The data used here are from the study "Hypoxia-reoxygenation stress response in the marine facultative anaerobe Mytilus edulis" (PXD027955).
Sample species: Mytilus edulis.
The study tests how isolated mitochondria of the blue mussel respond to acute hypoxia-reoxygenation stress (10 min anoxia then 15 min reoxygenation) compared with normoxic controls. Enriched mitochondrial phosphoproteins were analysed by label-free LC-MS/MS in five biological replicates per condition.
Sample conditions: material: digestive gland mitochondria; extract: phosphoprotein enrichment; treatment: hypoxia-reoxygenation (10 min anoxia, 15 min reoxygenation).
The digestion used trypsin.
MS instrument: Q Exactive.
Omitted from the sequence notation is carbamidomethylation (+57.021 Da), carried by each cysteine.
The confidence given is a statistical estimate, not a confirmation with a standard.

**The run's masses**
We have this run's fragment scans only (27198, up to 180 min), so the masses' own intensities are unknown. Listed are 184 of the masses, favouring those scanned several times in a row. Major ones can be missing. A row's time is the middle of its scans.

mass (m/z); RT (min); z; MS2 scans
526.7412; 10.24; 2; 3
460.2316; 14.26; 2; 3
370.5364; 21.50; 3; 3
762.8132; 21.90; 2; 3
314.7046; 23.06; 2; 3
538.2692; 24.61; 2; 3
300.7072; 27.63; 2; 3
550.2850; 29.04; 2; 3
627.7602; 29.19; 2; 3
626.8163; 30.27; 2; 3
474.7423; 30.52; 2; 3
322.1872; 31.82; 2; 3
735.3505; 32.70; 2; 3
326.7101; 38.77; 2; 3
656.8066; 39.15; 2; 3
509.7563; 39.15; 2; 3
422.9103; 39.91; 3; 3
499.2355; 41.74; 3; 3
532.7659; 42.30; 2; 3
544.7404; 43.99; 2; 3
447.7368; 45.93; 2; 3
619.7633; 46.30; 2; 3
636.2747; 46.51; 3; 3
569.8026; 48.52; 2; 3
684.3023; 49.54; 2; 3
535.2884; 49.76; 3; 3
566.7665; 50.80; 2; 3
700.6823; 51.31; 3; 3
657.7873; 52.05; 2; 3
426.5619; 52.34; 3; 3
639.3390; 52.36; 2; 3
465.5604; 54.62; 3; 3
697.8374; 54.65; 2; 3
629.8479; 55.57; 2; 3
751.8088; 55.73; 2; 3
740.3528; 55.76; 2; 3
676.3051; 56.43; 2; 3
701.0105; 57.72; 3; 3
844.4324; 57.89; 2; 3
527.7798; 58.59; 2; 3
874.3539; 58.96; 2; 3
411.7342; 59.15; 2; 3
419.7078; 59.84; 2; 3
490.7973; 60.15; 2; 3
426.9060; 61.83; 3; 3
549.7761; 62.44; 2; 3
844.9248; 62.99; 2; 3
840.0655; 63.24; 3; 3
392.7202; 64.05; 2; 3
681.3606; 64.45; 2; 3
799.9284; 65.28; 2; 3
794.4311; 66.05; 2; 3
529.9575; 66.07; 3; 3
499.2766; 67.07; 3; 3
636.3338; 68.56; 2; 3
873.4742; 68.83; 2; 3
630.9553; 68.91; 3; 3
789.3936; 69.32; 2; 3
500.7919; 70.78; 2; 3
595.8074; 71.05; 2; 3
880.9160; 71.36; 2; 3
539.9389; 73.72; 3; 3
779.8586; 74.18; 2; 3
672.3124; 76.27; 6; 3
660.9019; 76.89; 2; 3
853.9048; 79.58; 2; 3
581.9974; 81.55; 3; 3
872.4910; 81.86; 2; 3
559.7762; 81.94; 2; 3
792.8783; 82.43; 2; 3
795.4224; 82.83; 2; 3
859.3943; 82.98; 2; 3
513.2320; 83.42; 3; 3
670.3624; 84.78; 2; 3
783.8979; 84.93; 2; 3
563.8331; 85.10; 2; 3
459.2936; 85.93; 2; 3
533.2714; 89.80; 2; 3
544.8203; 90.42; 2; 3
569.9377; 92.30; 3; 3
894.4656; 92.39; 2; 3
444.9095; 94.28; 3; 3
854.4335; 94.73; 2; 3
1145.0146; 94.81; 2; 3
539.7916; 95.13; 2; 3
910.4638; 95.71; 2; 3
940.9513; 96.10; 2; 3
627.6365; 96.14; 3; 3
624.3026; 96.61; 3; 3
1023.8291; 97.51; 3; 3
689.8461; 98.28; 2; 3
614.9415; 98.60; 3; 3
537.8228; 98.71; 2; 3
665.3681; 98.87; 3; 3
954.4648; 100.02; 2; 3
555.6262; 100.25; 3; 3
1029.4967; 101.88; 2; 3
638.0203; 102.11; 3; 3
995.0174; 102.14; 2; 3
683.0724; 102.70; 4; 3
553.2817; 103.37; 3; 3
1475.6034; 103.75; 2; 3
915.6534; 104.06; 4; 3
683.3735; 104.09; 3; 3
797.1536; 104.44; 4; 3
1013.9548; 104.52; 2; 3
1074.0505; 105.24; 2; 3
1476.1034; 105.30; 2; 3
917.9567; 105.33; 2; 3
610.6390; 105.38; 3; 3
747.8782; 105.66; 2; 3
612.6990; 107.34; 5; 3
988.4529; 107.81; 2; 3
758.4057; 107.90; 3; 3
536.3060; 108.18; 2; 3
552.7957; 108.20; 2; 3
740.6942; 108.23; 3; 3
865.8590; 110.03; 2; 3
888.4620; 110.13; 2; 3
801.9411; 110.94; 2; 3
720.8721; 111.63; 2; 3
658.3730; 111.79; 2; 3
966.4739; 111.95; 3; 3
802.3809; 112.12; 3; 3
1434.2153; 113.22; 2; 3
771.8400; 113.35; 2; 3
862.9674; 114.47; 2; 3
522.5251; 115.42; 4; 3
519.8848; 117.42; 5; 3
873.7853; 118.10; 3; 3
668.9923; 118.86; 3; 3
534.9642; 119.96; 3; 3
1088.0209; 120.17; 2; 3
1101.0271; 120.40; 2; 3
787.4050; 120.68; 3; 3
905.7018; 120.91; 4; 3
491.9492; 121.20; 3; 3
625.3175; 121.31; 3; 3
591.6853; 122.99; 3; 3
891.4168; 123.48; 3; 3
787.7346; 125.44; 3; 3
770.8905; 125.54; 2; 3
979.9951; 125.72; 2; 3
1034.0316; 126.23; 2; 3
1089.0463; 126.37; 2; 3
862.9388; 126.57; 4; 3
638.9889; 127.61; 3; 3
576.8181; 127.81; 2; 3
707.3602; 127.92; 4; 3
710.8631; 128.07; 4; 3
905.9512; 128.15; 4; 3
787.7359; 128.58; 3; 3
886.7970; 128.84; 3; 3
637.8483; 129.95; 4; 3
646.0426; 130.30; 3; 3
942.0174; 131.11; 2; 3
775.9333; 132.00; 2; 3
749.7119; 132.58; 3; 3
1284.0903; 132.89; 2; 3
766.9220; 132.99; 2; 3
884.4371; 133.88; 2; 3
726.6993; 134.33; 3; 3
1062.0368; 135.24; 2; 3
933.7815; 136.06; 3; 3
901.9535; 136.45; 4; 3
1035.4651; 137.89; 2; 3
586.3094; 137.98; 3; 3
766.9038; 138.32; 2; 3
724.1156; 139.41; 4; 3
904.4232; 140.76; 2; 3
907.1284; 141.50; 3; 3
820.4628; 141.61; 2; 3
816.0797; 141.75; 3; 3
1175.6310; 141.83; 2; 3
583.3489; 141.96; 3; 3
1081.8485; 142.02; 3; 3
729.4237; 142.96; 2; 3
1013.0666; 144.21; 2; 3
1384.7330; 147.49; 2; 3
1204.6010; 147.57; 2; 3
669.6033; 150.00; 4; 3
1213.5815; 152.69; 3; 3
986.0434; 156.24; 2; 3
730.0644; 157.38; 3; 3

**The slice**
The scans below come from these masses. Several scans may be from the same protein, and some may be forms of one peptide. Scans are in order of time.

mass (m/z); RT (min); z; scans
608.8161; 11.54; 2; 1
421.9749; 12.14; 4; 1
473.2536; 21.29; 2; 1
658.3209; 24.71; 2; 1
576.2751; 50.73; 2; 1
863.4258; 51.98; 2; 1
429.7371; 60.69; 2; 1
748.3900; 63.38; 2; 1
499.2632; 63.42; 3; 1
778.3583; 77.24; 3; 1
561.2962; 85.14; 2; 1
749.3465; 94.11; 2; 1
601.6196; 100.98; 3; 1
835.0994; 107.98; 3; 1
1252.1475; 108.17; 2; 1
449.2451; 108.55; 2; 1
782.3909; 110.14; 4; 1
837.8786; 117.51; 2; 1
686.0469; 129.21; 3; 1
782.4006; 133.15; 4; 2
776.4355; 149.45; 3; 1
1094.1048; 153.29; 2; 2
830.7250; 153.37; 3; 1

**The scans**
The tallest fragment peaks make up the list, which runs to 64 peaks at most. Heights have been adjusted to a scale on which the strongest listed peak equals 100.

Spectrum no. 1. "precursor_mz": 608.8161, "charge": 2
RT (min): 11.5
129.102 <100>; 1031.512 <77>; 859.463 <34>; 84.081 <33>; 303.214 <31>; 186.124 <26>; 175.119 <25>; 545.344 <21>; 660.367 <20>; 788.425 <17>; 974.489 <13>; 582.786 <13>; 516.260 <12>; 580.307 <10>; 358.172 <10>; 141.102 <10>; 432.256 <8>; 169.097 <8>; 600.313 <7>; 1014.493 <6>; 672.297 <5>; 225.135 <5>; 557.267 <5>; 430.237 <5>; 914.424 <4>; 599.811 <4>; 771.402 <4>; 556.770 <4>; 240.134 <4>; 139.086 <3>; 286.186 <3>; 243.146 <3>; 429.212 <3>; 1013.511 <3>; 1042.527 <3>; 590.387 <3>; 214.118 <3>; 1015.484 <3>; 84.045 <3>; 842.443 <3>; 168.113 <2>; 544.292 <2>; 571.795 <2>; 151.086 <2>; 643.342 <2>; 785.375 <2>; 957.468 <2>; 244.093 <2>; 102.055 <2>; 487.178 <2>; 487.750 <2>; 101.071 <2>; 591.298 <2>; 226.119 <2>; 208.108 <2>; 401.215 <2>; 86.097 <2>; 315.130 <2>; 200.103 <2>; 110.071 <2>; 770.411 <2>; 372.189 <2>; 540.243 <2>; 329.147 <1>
Annotation: y(1) +R 175.12; y(2) +K 303.21; y(3) +E 432.26; y(4) +I 545.34; y(5) +D 660.37; y(6) +Q 788.43; y(7) +A 859.46; y(7)(2+) 430.24; y(8) +D 974.49; y(8)(2+) 487.75; y(9) +G 1031.51; y(9)(2+) 516.26; y(10)(2+) +K 580.31; b(2) +GK 186.12; b(3) +G 243.15; b(4) +D 358.17; b(5) +A 429.21; b(6) +Q 557.27; b(7) +D 672.30; b(8) +I 785.38; b(9) +E 914.42; y(2)-17 286.19; y(5)-17 643.34; y(6)-18 770.41; y(6)-17 771.40; y(7)-17 842.44; y(8)-17 957.47; y(9)-17 1014.49; y(10)-17(2+) 571.80; b(2)-18 168.11; b(2)-17 169.10; b(3)-18 225.14; b(3)-17 226.12; b(6)-17 540.24; a(5) 401.22; prec-18(2+) 599.81; int(AQ) 200.10; int(QD) 244.09; int(DAQ) 315.13; int(KGDA) 372.19; immonium E-18 84.05; immonium K-17 84.08; immonium L/I 86.10; immonium Q 101.07; immonium E 102.06
Suggested sequence: GKGDAQDIEKR 99%

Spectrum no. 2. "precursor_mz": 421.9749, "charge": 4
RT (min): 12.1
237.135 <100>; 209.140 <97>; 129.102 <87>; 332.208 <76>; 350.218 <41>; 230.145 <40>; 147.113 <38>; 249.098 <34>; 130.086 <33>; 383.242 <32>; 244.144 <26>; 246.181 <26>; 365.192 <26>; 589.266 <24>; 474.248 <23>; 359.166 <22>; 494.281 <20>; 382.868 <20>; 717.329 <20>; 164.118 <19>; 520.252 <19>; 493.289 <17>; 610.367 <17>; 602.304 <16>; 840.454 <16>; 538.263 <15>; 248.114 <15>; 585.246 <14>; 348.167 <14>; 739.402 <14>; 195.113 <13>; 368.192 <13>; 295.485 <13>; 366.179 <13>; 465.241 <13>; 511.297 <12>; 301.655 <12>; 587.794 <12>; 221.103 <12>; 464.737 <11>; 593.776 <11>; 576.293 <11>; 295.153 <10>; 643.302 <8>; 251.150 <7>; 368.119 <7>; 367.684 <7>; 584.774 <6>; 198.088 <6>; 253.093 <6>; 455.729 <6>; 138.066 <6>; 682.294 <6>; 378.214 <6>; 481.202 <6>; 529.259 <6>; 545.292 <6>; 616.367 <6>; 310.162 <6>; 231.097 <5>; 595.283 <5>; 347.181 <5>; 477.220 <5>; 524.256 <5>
Annotation: y(1) +K 147.11; y(2) +V 246.18; y(3) +H 383.24; y(4) +Q 511.30; y(5) +V 610.37; y(6) +E 739.40; y(7) +T 840.45; b(2) +HV 237.14; b(3) +L 350.22; b(4)(2+) +H 244.14; b(5) +D 602.30; b(5)(2+) 301.66; b(6) +D 717.33; b(6)(2+) 359.17; b(9)(2+) +KTE 538.26; b(10)(2+) +V 587.79; y(1)-18 129.10; y(1)-17 130.09; y(4)-18 493.29; b(3)-18 332.21; b(8)-18(2+) 464.74; b(9)-18(2+) 529.26; b(11)-17(2+) 643.30; a(2) 209.14; int(TE) 231.10; int(LH) 251.15; int(HD) 253.09; int(VQH) 365.19; int(LHD) 366.18; int(HDD) 368.12; int(LHDD) 481.20; b(8)-18(2+)+i 465.24
Suggested sequence: HVLHDDKTEVQHVK 99%

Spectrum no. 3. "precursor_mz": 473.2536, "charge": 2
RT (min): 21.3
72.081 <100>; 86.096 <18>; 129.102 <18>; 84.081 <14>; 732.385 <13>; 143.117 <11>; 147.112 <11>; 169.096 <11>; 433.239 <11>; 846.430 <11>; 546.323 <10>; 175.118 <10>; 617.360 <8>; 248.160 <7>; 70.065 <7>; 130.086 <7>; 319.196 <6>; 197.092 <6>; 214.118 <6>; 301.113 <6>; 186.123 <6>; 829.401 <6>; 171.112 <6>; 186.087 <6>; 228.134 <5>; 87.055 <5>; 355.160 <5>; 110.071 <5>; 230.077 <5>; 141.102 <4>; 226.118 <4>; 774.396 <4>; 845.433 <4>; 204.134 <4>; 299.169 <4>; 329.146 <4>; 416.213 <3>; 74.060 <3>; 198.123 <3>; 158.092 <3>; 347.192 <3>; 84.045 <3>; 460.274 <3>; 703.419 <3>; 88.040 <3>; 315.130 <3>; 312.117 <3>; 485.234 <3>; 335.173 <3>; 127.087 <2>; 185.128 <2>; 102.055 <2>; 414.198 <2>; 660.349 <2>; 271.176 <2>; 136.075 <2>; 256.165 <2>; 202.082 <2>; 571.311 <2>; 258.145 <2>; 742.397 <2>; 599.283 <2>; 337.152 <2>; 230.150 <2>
Annotation: y(1) +K 147.11; y(2) +T 248.16; y(3) +A 319.20; y(4) +N 433.24; y(5) +L 546.32; y(6) +A 617.36; y(7) +D 732.39; y(8) +N 846.43; b(2) +VN 214.12; b(3) +D 329.15; y(1)-18 129.10; y(1)-17 130.09; y(2)-18 230.15; y(4)-17 416.21; y(8)-17 829.40; b(2)-17 197.09; b(3)-17 312.12; a(2) 186.12; int(NA-28) 158.09; int(AL) 185.13; int(NA) 186.09; int(ND-28) 202.08; int(LN) 228.13; int(ND) 230.08; int(ALN) 299.17; int(NDA) 301.11; int(NDAL) 414.20; immonium V 72.08; immonium T 74.06; immonium K-17 84.08; immonium L/I 86.10; immonium N 87.06; immonium D 88.04
Suggested sequence: VNDALNATK 99%

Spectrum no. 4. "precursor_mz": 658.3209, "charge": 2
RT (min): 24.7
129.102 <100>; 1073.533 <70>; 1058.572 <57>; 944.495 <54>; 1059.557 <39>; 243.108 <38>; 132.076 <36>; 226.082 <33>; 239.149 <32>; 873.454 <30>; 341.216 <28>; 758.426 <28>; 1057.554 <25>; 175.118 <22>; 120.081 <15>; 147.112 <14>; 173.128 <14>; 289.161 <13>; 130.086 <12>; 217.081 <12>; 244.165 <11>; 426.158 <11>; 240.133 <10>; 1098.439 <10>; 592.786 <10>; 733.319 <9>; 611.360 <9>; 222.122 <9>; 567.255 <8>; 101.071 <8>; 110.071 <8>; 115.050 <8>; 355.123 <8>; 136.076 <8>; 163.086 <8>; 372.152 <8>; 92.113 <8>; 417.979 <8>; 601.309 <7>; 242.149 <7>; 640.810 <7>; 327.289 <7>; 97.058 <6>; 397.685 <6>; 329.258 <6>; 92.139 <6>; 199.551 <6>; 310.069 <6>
Annotation: y(1) +K 147.11; y(2) +P 244.17; y(3) +P 341.22; y(5) +NR 611.36; y(6) +F 758.43; y(7) +D 873.45; y(8) +A 944.50; y(9) +E 1073.53; b(2) +NQ 243.11; b(3) +E 372.15; y(1)-18 129.10; y(1)-17 130.09; y(10)-17(2+) 592.79; b(2)-17 226.08; b(3)-17 355.12; b(4)-17 426.16; immonium Q 101.07; immonium F 120.08
Suggested sequence: NQEADFNRPPK 99%

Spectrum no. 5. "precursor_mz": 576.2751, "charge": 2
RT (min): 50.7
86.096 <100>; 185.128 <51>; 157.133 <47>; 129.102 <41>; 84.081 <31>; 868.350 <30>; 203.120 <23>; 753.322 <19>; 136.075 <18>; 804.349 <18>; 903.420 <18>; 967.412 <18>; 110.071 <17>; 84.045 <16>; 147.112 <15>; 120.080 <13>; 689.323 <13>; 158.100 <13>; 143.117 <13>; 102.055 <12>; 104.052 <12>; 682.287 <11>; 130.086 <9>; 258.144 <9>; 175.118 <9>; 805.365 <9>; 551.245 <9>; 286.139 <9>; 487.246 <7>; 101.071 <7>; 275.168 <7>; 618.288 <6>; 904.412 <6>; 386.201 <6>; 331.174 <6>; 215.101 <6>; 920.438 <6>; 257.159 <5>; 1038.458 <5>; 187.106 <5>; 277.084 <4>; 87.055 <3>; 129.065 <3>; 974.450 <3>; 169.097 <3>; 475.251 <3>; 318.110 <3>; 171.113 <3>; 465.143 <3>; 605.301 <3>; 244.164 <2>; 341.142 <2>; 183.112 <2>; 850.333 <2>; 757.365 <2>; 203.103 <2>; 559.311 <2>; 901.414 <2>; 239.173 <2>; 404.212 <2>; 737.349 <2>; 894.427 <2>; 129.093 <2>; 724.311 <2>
Annotation: y(1) +K 147.11; y(2) +Q 275.17; y(3) +E 404.21; y(4) +M[+15.9949] 551.25; y(5) +M 682.29; y(6) +A 753.32; y(7) +D 868.35; y(8) +V 967.41; y(9) +A 1038.46; b(2) +LA 185.13; y(1)-18 129.10; y(1)-17 130.09; y(2)-18 257.16; y(2)-17 258.14; y(3)-18 386.20; y(4)-64 487.25; y(5)-64 618.29; y(6)-64 689.32; y(7)-64 804.35; y(7)-18 850.33; y(8)-64 903.42; a(2) 157.13; int(AV-28) 143.12; int(AV) 171.11; int(VD-28) 187.11; int(VD) 215.10; int(M[+15.9949]E) 277.08; int(AVD) 286.14; int(DAM) 318.11; int(DAMM[+15.9949]) 465.14; immonium E-18 84.05; immonium K-17 84.08; immonium L/I 86.10; immonium Q 101.07; immonium E 102.06; immonium M 104.05
Suggested sequence: LAVDAMM[+15.9949]EQK 95%

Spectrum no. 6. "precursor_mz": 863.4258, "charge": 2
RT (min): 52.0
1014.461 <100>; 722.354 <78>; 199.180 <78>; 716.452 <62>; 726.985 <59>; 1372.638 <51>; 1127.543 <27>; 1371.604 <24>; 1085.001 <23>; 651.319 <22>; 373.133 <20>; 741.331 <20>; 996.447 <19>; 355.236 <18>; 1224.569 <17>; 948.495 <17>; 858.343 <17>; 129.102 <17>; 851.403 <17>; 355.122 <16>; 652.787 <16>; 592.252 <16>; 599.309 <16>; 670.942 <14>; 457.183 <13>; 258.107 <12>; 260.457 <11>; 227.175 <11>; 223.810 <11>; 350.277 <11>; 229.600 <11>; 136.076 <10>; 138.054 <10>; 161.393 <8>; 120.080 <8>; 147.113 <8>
Annotation: y(1) +K 147.11; y(5) 651.32; y(6) +A 722.35; y(7) +E 851.40; y(8) +Y 1014.46; y(9) +I 1127.54; y(11) +ED 1371.60; b(2) +LI 227.18; b(3) +Q 355.24; b(5) +ED 599.31; y(1)-18 129.10; y(8)-18 996.45; y(10)-18 1224.57; y(12)-18(2+) 741.33; a(2) 199.18; int(QE) 258.11; int(QED-18) 355.12; int(QED) 373.13; immonium Y 136.08
Suggested sequence: LIQEDIYEAHEHTK 99%

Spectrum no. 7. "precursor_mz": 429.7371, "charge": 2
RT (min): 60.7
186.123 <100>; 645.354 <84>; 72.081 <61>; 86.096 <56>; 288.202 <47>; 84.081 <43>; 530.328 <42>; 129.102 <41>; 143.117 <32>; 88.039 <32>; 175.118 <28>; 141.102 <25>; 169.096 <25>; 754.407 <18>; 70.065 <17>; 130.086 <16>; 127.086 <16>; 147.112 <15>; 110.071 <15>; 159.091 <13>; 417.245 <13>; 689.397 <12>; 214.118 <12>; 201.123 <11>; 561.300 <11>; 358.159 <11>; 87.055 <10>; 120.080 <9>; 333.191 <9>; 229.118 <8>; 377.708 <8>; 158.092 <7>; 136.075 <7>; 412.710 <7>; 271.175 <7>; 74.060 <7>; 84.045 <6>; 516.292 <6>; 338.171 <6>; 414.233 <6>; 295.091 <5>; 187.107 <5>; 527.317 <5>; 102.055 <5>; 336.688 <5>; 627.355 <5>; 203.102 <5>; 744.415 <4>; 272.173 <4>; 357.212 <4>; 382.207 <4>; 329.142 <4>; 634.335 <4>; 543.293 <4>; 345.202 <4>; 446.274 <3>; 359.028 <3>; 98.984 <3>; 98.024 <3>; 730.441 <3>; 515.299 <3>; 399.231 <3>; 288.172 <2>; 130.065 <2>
Annotation: y(1) +R 175.12; y(2) +I 288.20; y(3) +E 417.25; y(4) +L 530.33; y(5) +D 645.35; y(6) +V 744.42; b(2) +NV 214.12; b(3) +D 329.14; y(1)-17 158.09; y(2)-17 271.18; y(3)-18 399.23; a(1) 87.06; a(2) 186.12; int(DL-28) 201.12; int(DL) 229.12; int(DLE) 358.16; immonium V 72.08; immonium E-18 84.05; immonium L/I 86.10; immonium D 88.04; immonium E 102.06
Suggested sequence: NVDLEIR 99%

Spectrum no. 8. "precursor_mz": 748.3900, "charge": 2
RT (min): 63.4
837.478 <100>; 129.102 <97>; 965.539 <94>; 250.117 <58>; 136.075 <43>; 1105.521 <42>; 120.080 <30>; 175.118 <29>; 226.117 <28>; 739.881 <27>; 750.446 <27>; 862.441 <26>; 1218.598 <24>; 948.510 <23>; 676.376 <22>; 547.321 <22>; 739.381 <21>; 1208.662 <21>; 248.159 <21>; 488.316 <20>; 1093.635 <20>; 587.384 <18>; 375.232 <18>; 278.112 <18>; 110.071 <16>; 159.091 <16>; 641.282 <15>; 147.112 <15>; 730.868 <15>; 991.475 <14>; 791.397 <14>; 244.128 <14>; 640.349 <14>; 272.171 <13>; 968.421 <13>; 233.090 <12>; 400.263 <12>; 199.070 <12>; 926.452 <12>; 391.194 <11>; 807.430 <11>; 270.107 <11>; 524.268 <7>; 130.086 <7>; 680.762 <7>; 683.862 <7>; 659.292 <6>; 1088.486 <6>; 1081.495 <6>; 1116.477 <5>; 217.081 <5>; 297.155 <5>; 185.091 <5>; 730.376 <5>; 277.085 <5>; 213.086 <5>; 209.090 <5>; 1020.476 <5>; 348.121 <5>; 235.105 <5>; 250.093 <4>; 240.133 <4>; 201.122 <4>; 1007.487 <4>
Annotation: y(1) +R 175.12; y(3) +SI 375.23; y(4) +L 488.32; y(5) +V 587.38; y(6) +Y 750.45; y(7) +S 837.48; y(8) +Q 965.54; y(9) +K 1093.64; y(9)(2+) 547.32; y(10) +D 1208.66; y(11)(2+) +A 640.35; y(12)(2+) +S 683.86; b(2) +ES 217.08; b(6) 659.29; y(8)-17 948.51; b(2)-18 199.07; b(3)-18 270.11; b(6)-18 641.28; prec-18(2+) 739.38; prec-17(2+) 739.88; int(LS) 201.12; int(DK) 244.13; immonium Y 136.08
Suggested sequence: ESADKQSYVLSIR 99%
Looks chimeric with: NYINEADFEKPR (2+, m/z 748.36): y(2) 272.17; b(2) 278.11; b(3) 391.19; y(3) 400.26; y(5) 676.38; y(6) 791.40; y(7) 862.44; y(8) 991.48; y(9) 1105.52; y(10) 1218.60

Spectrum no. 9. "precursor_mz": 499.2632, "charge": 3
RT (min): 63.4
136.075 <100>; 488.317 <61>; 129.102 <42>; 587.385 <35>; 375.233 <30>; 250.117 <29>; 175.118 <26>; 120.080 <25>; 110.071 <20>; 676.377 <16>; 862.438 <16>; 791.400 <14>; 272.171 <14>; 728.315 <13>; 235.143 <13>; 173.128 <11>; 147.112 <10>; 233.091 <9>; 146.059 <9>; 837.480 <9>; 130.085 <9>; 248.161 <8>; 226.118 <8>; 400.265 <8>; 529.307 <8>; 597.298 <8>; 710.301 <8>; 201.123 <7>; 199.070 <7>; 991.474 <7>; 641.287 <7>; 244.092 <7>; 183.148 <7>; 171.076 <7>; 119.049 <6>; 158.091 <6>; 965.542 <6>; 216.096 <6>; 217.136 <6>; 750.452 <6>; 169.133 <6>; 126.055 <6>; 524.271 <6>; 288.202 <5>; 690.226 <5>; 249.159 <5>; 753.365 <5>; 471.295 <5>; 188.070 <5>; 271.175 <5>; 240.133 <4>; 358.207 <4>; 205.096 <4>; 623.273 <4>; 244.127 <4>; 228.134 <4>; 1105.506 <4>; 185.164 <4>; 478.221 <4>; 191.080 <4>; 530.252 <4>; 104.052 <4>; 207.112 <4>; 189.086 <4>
Same neutral mass as scan 8, in a different charge state and at about the same time. The peaks in common include scan 8's y(1), y(3), y(4), y(5), y(6), y(7) and y(8).
Annotation: y(1) +R 175.12; y(2) +I 288.20; y(3) +S 375.23; y(4) +L 488.32; y(5) +V 587.39; y(6) +Y 750.45; y(7) +S 837.48; y(8) +Q 965.54; y(1)-17 158.09; y(2)-17 271.18; y(3)-17 358.21; y(4)-17 471.30; b(2)-18 199.07; b(6)-18 641.29; b(7)-18 728.32; a(2) 189.09; int(LS-28) 173.13; int(LS) 201.12; int(QS) 216.10; int(DK) 244.13; immonium Y 136.08
Suggested sequence: ESADKQSYVLSIR 99%

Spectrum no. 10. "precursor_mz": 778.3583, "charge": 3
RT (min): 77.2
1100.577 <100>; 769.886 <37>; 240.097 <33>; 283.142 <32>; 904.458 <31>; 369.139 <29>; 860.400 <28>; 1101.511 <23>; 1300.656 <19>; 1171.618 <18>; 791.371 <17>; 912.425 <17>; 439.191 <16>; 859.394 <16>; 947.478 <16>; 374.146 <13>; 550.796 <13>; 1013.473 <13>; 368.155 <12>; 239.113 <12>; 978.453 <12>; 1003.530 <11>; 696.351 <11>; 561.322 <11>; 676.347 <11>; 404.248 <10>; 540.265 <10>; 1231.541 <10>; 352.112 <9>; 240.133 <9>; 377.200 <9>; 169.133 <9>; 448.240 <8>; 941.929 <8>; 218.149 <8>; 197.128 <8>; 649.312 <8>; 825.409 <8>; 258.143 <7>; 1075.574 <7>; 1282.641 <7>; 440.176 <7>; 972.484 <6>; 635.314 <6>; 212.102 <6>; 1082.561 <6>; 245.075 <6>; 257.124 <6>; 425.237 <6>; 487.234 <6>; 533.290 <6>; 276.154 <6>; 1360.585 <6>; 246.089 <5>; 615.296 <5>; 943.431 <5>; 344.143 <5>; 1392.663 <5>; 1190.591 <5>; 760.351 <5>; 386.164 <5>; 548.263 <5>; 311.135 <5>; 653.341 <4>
Annotation: y(2) +EK 276.15; y(3) +K 404.25; y(4) +E 533.29; y(5) +Y 696.35; y(7) +SE 912.43; y(8) +T 1013.47; y(10) +MS 1231.54; y(11) +E 1360.59; b(2) +MN 246.09; b(3) +Q 374.15; b(4) +I 487.23; b(7) +KDE 859.39; b(8) +I 972.48; b(9) +E 1101.51; y(2)-18 258.14; b(7)+i 860.40
Suggested sequence: MNQIKDEIEMSTSEYEKEK picked at isotope +1 99%

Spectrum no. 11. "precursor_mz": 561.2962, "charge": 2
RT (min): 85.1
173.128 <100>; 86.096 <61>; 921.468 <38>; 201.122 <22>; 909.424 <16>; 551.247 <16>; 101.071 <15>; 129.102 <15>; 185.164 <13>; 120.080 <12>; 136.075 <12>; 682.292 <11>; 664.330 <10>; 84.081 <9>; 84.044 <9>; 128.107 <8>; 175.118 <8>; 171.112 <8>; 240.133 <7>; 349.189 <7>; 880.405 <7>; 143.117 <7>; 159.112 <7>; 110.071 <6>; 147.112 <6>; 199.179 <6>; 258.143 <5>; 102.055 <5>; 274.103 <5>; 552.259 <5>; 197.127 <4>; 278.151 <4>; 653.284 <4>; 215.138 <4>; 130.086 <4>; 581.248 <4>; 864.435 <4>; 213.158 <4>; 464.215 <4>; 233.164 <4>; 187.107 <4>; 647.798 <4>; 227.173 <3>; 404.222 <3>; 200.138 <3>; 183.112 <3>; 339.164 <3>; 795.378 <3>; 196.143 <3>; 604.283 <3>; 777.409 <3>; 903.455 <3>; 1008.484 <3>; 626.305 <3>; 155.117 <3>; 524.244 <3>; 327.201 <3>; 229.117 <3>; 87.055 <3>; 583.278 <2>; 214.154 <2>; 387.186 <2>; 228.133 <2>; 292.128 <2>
Annotation: y(1) +K 147.11; y(2) +M 278.15; y(3) +A 349.19; y(4) +D 464.22; y(5) +S 551.25; y(6) +I 664.33; y(7) +L 777.41; y(9) +GS 921.47; b(2) +TV 201.12; b(3) +G 258.14; y(1)-18 129.10; y(1)-17 130.09; y(9)-18 903.46; b(2)-18 183.11; b(3)-18 240.13; a(2) 173.13; int(LI-28) 199.18; int(LI) 227.17; int(SDA) 274.10; int(ISDA) 387.19; immonium K-17 84.08; immonium L/I 86.10
Suggested sequence: TVGSLISDAMK 99%

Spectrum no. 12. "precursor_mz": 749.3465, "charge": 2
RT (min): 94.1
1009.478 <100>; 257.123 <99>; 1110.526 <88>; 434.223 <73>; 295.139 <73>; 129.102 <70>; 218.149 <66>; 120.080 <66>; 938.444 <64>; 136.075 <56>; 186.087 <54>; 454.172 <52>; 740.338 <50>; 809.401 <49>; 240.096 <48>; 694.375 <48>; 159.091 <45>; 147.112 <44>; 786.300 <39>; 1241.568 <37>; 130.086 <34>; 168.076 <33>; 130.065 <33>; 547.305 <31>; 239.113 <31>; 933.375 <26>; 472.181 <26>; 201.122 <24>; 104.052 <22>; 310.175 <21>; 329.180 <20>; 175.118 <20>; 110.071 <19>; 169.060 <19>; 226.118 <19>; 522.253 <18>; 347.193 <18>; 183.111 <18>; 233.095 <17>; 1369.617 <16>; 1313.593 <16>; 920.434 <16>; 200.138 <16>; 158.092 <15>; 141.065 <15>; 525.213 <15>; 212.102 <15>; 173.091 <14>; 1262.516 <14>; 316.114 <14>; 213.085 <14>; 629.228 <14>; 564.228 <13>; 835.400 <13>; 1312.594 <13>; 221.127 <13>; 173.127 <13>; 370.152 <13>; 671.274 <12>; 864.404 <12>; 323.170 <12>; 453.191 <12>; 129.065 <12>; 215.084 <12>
Annotation: y(1) +K 147.11; y(2) +A 218.15; y(3) +E 347.19; y(4) +S 434.22; y(5) +L 547.31; y(6) +F 694.38; y(7) +D 809.40; y(8) +E 938.44; y(9) +A 1009.48; y(10) +T 1110.53; y(11) +M 1241.57; y(12) +A 1312.59; y(13) +G 1369.62; b(2) +QG 186.09; b(3) +A 257.12; y(1)-18 129.10; y(1)-17 130.09; y(2)-18 200.14; y(2)-17 201.12; y(3)-18 329.18; y(8)-18 920.43; b(2)-18 168.08; b(2)-17 169.06; b(3)-18 239.11; b(3)-17 240.10; b(4)-18 370.15; b(5)-17 472.18; b(7)-18 671.27; b(8)-18 786.30; b(9)-18 933.38; a(2) 158.09; prec-18(2+) 740.34; int(GA) 129.07; int(TA) 173.09; int(MT-18) 215.08; int(MT) 233.10; int(AED) 316.11; immonium M 104.05; immonium F 120.08; y(12)+i 1313.59
Suggested sequence: QGAMTAEDFLSEAK 99%

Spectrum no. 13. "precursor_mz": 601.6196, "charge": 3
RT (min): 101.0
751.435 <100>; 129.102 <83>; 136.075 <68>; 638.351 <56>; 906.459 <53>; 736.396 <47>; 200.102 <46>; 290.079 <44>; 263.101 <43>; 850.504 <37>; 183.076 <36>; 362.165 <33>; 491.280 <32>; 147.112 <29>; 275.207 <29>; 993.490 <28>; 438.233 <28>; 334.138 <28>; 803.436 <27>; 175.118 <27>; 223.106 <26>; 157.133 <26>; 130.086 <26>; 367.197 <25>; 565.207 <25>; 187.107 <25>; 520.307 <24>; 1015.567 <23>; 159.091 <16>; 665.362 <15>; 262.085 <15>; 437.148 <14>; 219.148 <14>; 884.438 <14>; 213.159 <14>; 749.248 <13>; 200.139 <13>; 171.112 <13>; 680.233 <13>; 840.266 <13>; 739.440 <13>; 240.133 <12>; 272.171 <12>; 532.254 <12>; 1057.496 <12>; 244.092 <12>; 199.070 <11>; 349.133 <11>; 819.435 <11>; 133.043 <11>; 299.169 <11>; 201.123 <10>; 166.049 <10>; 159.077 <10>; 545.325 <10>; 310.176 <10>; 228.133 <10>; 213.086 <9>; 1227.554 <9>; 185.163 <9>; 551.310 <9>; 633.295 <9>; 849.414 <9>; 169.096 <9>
Annotation: y(1) +K 147.11; y(2) +K 275.21; y(4) +SE 491.28; y(5) +F 638.35; y(6) +L 751.44; y(7) +V 850.50; b(2) +CE 290.08; b(3) +F 437.15; b(4) +Q 565.21; b(5) +D 680.23; b(6) +C 840.27; y(1)-18 129.10; y(1)-17 130.09; a(1) 133.04; a(2) 262.09
Suggested sequence: CEFQDCLVLFSEKK 99%
Looks chimeric with: AQVFDALSSM[+15.9949]ANIAGYK (3+, m/z 601.29): b(2) 200.10; b(3) 299.17; y(2) 310.18; y(3) 367.20; y(4) 438.23; y(6) 665.36; y(7) 736.40; y(10) 1057.50

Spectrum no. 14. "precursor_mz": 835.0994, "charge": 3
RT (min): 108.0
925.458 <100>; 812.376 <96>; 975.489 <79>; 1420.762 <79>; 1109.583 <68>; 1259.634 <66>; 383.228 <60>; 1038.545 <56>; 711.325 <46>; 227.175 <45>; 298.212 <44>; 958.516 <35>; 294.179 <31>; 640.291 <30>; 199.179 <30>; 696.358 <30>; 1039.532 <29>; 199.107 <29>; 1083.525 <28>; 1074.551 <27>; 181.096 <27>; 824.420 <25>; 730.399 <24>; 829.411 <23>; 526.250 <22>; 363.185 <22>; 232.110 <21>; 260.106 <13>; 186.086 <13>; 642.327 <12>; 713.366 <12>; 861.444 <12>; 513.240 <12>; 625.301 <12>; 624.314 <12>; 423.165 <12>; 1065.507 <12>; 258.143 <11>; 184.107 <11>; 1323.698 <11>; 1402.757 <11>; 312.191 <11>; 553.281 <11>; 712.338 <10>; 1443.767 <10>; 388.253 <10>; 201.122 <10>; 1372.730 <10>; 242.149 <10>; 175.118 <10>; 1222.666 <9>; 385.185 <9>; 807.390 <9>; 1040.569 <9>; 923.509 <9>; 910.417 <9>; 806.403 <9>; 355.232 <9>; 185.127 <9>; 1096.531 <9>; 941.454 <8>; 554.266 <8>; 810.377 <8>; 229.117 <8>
Annotation: y(3) +SEK 363.19; y(4) +Y 526.25; y(5) +N 640.29; y(6) +A 711.33; y(7) +T 812.38; y(8) +I 925.46; y(9) +I 1038.55; y(10) +A 1109.58; y(11) +I 1222.67; y(12) +T 1323.70; y(13) +P 1420.76; b(2) +QM 260.11; b(6) 642.33; b(7) +A 713.37; b(10) +NQQ 1083.53; y(2)-18 258.14; y(13)-18 1402.76; b(5)-18 553.28; b(5)-17 554.27; b(6)-18 624.31; b(6)-17 625.30; b(8)-17 810.38; b(10)-18 1065.51; a(2) 232.11; int(PT-18) 181.10; int(IA) 185.13; int(AN) 186.09; int(PT) 199.11; int(II-28) 199.18; int(II) 227.18; int(PTI-18) 294.18; int(IAI) 298.21; int(PTI) 312.19; int(PTIA) 383.23
Suggested sequence: QMPTIAANQQPTIAIITANYSEK 99%

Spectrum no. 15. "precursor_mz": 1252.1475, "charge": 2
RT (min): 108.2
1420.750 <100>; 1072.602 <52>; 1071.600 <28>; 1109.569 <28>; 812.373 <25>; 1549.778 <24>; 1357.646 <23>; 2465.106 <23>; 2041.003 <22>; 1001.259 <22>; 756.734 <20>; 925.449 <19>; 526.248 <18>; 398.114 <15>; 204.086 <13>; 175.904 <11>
Same neutral mass as scan 14, in a different charge state and at about the same time. Shared peaks include scan 14's y(4), y(7), y(8), y(10) and y(13).
Annotation: y(4) 526.25; y(7) +TAN 812.37; y(8) +I 925.45; y(10) +AI 1109.57; y(13) +PTI 1420.75
Suggested sequence: QMPTIAANQQPTIAIITANYSEK 60%

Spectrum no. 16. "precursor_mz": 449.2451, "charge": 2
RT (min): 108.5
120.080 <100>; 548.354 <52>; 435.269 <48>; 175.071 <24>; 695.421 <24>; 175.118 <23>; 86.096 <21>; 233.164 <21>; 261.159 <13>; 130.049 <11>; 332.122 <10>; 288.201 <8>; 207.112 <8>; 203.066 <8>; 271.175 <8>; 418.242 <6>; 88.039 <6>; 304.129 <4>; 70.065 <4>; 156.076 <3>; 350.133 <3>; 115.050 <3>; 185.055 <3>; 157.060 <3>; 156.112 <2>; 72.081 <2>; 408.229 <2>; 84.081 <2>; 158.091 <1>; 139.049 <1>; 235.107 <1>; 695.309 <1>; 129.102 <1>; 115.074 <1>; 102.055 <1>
Annotation: y(1) +R 175.12; y(2) +I 288.20; y(3) +F 435.27; y(4) +L 548.35; y(5) +F 695.42; b(2) +DS 203.07; b(3) +F 350.13; y(1)-17 158.09; y(2)-17 271.18; y(3)-17 418.24; b(2)-18 185.06; b(3)-18 332.12; a(1) 88.04; a(2) 175.07; int(SF-28) 207.11; int(FL-28) 233.16; int(SF) 235.11; int(FL) 261.16; int(FLF) 408.23; immonium L/I 86.10; immonium F 120.08
Suggested sequence: DSFLFIR 99%

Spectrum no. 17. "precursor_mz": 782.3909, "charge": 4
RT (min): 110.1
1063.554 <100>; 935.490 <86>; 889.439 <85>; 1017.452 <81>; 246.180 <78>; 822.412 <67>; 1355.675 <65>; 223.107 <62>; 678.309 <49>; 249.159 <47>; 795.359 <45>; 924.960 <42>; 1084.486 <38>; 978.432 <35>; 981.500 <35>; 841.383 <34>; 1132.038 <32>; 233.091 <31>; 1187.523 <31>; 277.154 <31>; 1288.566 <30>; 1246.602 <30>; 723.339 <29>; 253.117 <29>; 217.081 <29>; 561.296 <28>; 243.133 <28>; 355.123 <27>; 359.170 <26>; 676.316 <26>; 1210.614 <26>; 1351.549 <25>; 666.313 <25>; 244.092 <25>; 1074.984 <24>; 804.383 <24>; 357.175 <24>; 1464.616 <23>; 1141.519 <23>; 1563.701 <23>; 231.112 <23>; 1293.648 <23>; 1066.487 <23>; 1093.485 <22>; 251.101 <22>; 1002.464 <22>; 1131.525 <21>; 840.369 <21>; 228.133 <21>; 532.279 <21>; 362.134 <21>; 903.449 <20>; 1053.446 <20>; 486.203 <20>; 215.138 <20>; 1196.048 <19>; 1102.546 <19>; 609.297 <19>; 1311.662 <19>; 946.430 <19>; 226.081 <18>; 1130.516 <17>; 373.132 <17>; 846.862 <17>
Annotation: y(5) 561.30; y(6) +D 676.32; y(9) +PED 1017.45; y(12) +PLK 1355.68; y(16)(2+) 924.96; y(17)(2+) +I 981.50; b(2) +LY 277.15; y(23)-18(2+) 1293.65; a(2) 249.16
Suggested sequence: LYMNIGEDDLIEVQHPLKPEDDGESIR picked at isotope +1 85%; else LYMN[+0.9840]IGEDDLIEVQHPLKPEDDGESIR 5%

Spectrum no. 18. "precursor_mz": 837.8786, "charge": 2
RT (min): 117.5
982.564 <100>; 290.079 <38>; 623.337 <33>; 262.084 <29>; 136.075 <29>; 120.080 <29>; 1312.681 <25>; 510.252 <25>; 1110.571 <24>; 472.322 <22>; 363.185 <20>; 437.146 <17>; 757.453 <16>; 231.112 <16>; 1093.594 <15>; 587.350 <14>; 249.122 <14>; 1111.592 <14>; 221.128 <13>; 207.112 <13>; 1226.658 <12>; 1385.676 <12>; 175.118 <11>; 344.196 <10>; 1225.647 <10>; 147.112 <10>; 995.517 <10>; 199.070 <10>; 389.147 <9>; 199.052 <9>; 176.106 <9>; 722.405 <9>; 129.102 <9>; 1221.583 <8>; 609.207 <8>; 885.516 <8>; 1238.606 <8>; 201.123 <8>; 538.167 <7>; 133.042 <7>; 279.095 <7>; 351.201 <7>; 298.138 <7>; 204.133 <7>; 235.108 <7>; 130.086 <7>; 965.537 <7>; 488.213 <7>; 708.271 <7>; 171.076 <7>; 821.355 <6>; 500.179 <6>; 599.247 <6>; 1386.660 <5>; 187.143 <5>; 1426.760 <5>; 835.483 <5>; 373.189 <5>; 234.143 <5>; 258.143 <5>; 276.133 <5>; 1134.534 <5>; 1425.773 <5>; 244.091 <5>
Against scan 13, this peptide measures about 128.09 Da lighter. The peaks in common include scan 13's b(2), b(3) and y(1). Shifted by that mass: that scan's y(4) to 363.19 (y(3) here), y(5) to 510.25 (y(4) here), y(6) to 623.34 (y(5) here), y(7) to 722.41 (y(6) here).
Annotation: y(1) +K 147.11; y(3) +SE 363.19; y(4) +F 510.25; y(5) +L 623.34; y(6) +V 722.41; y(7) +L 835.48; y(8) +C 995.52; y(10) +QD 1238.61; y(11) +F 1385.68; b(2) +CE 290.08; b(3) +F 437.15; y(1)-18 129.10; y(1)-17 130.09; y(2)-18 258.14; y(10)-17 1221.58; a(1) 133.04; a(2) 262.08; int(CLV) 373.19; int(DCL) 389.15; int(DCLV) 488.21; immonium F 120.08
Suggested sequence: CEFQDCLVLFSEK 99%

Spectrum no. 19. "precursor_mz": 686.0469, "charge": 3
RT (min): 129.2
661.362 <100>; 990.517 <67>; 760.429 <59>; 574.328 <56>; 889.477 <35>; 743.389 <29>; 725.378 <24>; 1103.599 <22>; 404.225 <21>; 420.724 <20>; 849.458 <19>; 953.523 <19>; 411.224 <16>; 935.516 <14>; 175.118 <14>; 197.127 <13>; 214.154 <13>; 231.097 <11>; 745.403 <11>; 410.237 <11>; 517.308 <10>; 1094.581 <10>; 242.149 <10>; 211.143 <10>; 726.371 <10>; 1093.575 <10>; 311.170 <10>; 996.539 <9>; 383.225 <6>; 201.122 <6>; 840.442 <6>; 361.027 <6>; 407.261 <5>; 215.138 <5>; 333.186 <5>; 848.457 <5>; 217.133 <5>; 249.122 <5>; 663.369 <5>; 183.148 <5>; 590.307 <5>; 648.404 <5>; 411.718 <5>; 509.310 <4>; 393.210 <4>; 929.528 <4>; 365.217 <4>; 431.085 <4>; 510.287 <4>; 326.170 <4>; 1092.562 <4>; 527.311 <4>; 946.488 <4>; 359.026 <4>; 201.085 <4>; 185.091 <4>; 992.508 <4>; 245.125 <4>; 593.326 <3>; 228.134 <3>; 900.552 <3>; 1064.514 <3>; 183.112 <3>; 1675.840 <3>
Annotation: -
Suggested sequence: unassigned

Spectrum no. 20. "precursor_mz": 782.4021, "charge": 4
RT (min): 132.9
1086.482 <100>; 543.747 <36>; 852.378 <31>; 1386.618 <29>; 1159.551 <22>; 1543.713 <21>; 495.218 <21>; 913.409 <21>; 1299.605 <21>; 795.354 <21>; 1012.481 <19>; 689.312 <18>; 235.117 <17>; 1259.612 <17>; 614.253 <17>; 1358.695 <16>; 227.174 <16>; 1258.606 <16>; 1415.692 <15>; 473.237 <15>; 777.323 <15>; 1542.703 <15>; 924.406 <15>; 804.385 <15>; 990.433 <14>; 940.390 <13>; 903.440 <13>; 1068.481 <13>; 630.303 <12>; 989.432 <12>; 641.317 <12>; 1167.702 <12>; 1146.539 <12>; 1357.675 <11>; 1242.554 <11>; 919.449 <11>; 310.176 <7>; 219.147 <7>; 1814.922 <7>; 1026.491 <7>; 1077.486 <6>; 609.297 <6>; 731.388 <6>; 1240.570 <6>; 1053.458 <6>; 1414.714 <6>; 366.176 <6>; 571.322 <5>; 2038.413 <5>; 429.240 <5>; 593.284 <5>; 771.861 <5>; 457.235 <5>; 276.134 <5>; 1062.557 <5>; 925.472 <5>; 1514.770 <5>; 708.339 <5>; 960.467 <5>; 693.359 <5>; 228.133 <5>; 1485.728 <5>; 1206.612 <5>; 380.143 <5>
Annotation: y(2) +YK 310.18; y(3) +Y 473.24; y(5) +TD 689.31; y(6) +Y 852.38; y(7) +H 989.43; y(7)(2+) 495.22; y(8) +P 1086.48; y(8)(2+) 543.75; y(9)(2+) +V 593.28; y(11) +GG 1299.61; y(12) +S 1386.62; y(14) +GV 1542.70; y(14)(2+) 771.86; b(2) +LL 227.17; b(12)(2+) 693.36; y(8)-18 1068.48; int(NI) 228.13; int(PH) 235.12; int(FQ) 276.13; int(EHV) 366.18; int(YTD) 380.14; int(PHYTD) 614.25; y(7)+i 990.43; y(14)+i 1543.71
Suggested sequence: LLGSFQNIEHVFVVGVSGGVPHYTDYYK picked at isotope +1 90%

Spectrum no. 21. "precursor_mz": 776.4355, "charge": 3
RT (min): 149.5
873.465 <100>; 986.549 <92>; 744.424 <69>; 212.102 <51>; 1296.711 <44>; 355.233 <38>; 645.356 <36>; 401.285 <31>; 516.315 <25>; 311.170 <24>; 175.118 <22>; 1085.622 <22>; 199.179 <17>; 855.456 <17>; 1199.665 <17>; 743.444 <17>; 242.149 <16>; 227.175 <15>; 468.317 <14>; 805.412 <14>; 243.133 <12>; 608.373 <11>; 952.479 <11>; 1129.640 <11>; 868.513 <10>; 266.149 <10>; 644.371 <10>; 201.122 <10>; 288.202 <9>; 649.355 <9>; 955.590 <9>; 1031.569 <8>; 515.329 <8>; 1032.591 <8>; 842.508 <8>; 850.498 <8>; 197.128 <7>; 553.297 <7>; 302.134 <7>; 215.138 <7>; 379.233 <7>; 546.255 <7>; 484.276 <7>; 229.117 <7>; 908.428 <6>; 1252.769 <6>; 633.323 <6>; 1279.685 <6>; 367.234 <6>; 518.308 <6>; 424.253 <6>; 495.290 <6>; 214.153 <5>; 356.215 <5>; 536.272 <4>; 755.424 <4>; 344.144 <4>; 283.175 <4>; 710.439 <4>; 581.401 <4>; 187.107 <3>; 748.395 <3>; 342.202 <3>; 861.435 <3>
Annotation: y(1) +R 175.12; y(2) +I 288.20; y(3) +L 401.29; y(4) +D 516.32; y(5) +E 645.36; y(6) +V 744.42; y(7) +E 873.47; y(8) +L 986.55; y(9) +V 1085.62; y(10) +N 1199.67; y(11) +P 1296.71; b(2) +LL 227.18; b(3) +Q 355.23; b(4) +I 468.32; b(5) +L 581.40; b(6) +E 710.44; b(8) +SA 868.51; b(9) +Y 1031.57; y(7)-18 855.46; y(11)-17 1279.69; b(8)-18 850.50; a(2) 199.18; int(EV-28) 201.12; int(PN) 212.10; int(LQ-28) 214.15; int(LE-28) 215.14; int(EV) 229.12; int(LQ) 242.15; int(LE) 243.13; int(PNV) 311.17; int(VLE) 342.20; int(VED) 344.14; int(ILE) 356.22; int(PNVL) 424.25; int(QILE) 484.28; int(PNVLE) 553.30
Suggested sequence: LLQILESAYPNVLEVEDLIR 99%

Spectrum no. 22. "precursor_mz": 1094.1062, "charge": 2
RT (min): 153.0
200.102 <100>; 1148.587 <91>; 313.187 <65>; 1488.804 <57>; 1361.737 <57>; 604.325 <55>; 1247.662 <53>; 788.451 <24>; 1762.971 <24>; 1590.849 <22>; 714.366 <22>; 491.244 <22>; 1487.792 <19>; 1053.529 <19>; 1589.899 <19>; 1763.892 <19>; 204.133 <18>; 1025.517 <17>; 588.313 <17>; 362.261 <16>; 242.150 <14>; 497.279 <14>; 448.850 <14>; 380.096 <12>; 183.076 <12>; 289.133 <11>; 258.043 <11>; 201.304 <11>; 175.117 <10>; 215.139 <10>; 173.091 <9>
Annotation: y(5) 491.24; y(6) +L 604.33; y(8) +AL 788.45; y(12) 1148.59; y(13) +V 1247.66; y(16) +GAL 1488.80; b(2) +AQ 200.10; b(3) +L 313.19; b(2)-17 183.08; int(TA) 173.09; int(LT) 215.14; int(QL) 242.15
Suggested sequence: AQLLTATGALVGAMTALLADSAK 90%

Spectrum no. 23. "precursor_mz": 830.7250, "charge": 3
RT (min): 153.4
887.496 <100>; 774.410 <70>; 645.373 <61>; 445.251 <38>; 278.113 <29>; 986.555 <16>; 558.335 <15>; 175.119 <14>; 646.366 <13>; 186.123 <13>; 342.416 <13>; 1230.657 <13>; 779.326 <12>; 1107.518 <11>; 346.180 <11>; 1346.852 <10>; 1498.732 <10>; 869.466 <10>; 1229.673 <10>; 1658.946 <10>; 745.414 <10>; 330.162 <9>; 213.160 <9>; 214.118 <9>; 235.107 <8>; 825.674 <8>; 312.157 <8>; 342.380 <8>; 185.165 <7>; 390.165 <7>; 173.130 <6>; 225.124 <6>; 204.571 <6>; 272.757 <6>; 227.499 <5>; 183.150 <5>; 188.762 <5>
Annotation: y(1) +R 175.12; y(3) +GN 346.18; y(4) +V 445.25; y(5) +I 558.34; y(6) +S 645.37; y(7) +E 774.41; y(8) +L 887.50; y(9) +V 986.56; b(2) +YN 278.11; int(VL-28) 185.17; int(VL) 213.16
Suggested sequence: YNITCFDAEFDQVLESIVGNR 90%

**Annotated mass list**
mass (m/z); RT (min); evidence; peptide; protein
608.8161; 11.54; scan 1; GKGDAQDIEKR; Heat shock protein 60 (A0A8S3QF81)
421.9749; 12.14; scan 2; HVLHDDKTEVQHVK; Winged helix-turn-helix domain-containing protein (A0A8S3RBI2)
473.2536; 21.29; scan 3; VNDALNATK; Heat shock protein 60 (A0A8S3QF81)
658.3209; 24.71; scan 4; NQEADFNRPPK; Winged helix-turn-helix domain-containing protein (A0A8S3RBI2)
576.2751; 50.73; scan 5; LAVDAMM[+15.9949]EQK; Winged helix-turn-helix domain-containing protein (A0A8S3RBI2)
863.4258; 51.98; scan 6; LIQEDIYEAHEHTK; Tyrosine-protein kinase (A0A8S3U615)
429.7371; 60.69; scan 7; NVDLEIR; Winged helix-turn-helix domain-containing protein (A0A8S3RBI2)
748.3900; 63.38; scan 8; ESADKQSYVLSIR; Tyrosine-protein kinase (A0A8S3U615)
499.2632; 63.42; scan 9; ESADKQSYVLSIR; Tyrosine-protein kinase (A0A8S3U615)
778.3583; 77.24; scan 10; MNQIKDEIEMSTSEYEKEK picked at isotope +1; Heat shock protein 60 (A0A8S3QF81)
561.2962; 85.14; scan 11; TVGSLISDAMK; Heat shock protein 60 (A0A8S3QF81)
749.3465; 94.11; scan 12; QGAMTAEDFLSEAK; Tyrosine-protein kinase (A0A8S3U615)
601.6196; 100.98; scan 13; CEFQDCLVLFSEKK; Heat shock protein 60 (A0A8S3QF81)
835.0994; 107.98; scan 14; QMPTIAANQQPTIAIITANYSEK; Winged helix-turn-helix domain-containing protein (A0A8S3RBI2)
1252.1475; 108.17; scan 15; QMPTIAANQQPTIAIITANYSEK (uncertain); Winged helix-turn-helix domain-containing protein (A0A8S3RBI2), if the peptide is right
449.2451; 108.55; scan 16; DSFLFIR; Winged helix-turn-helix domain-containing protein (A0A8S3RBI2)
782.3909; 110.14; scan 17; LYMNIGEDDLIEVQHPLKPEDDGESIR picked at isotope +1; Winged helix-turn-helix domain-containing protein (A0A8S3RBI2)
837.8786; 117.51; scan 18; CEFQDCLVLFSEK; Heat shock protein 60 (A0A8S3QF81)
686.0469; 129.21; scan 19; not assigned; -
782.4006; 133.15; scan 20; LLGSFQNIEHVFVVGVSGGVPHYTDYYK picked at isotope +1; Winged helix-turn-helix domain-containing protein (A0A8S3RBI2)
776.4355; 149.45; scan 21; LLQILESAYPNVLEVEDLIR; Winged helix-turn-helix domain-containing protein (A0A8S3RBI2)
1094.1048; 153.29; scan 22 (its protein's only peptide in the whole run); AQLLTATGALVGAMTALLADSAK; SLC39A13 (A0A8S3UEK4) (rests on one peptide)
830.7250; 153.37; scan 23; YNITCFDAEFDQVLESIVGNR; Winged helix-turn-helix domain-containing protein (A0A8S3RBI2)

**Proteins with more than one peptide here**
- Scans 1, 3, 10, 11, 13 and 18: 6 peptides of Heat shock protein 60 (MEDL_10529, A0A8S3QF81). These scans cover residues 204-214, 260-273, 383-412 and 444-452 of its 602 residues.
- Scans 2, 4, 5, 7, 14, 16, 17, 20, 21 and 23: 10 peptides of Winged helix-turn-helix domain-containing protein (MEDL_20272, A0A8S3RBI2). These scans cover residues 201-207, 236-255, 289-335, 385-412, 492-502, 507-533, 564-584 and 586-592 of its 635 residues. Scan 15 may belong here too.
- Scans 6, 8, 9 and 12: 3 peptides of Tyrosine-protein kinase (MEDL_53516, A0A8S3U615). These scans cover residues 150-162, 270-283 and 382-395 of its 621 residues.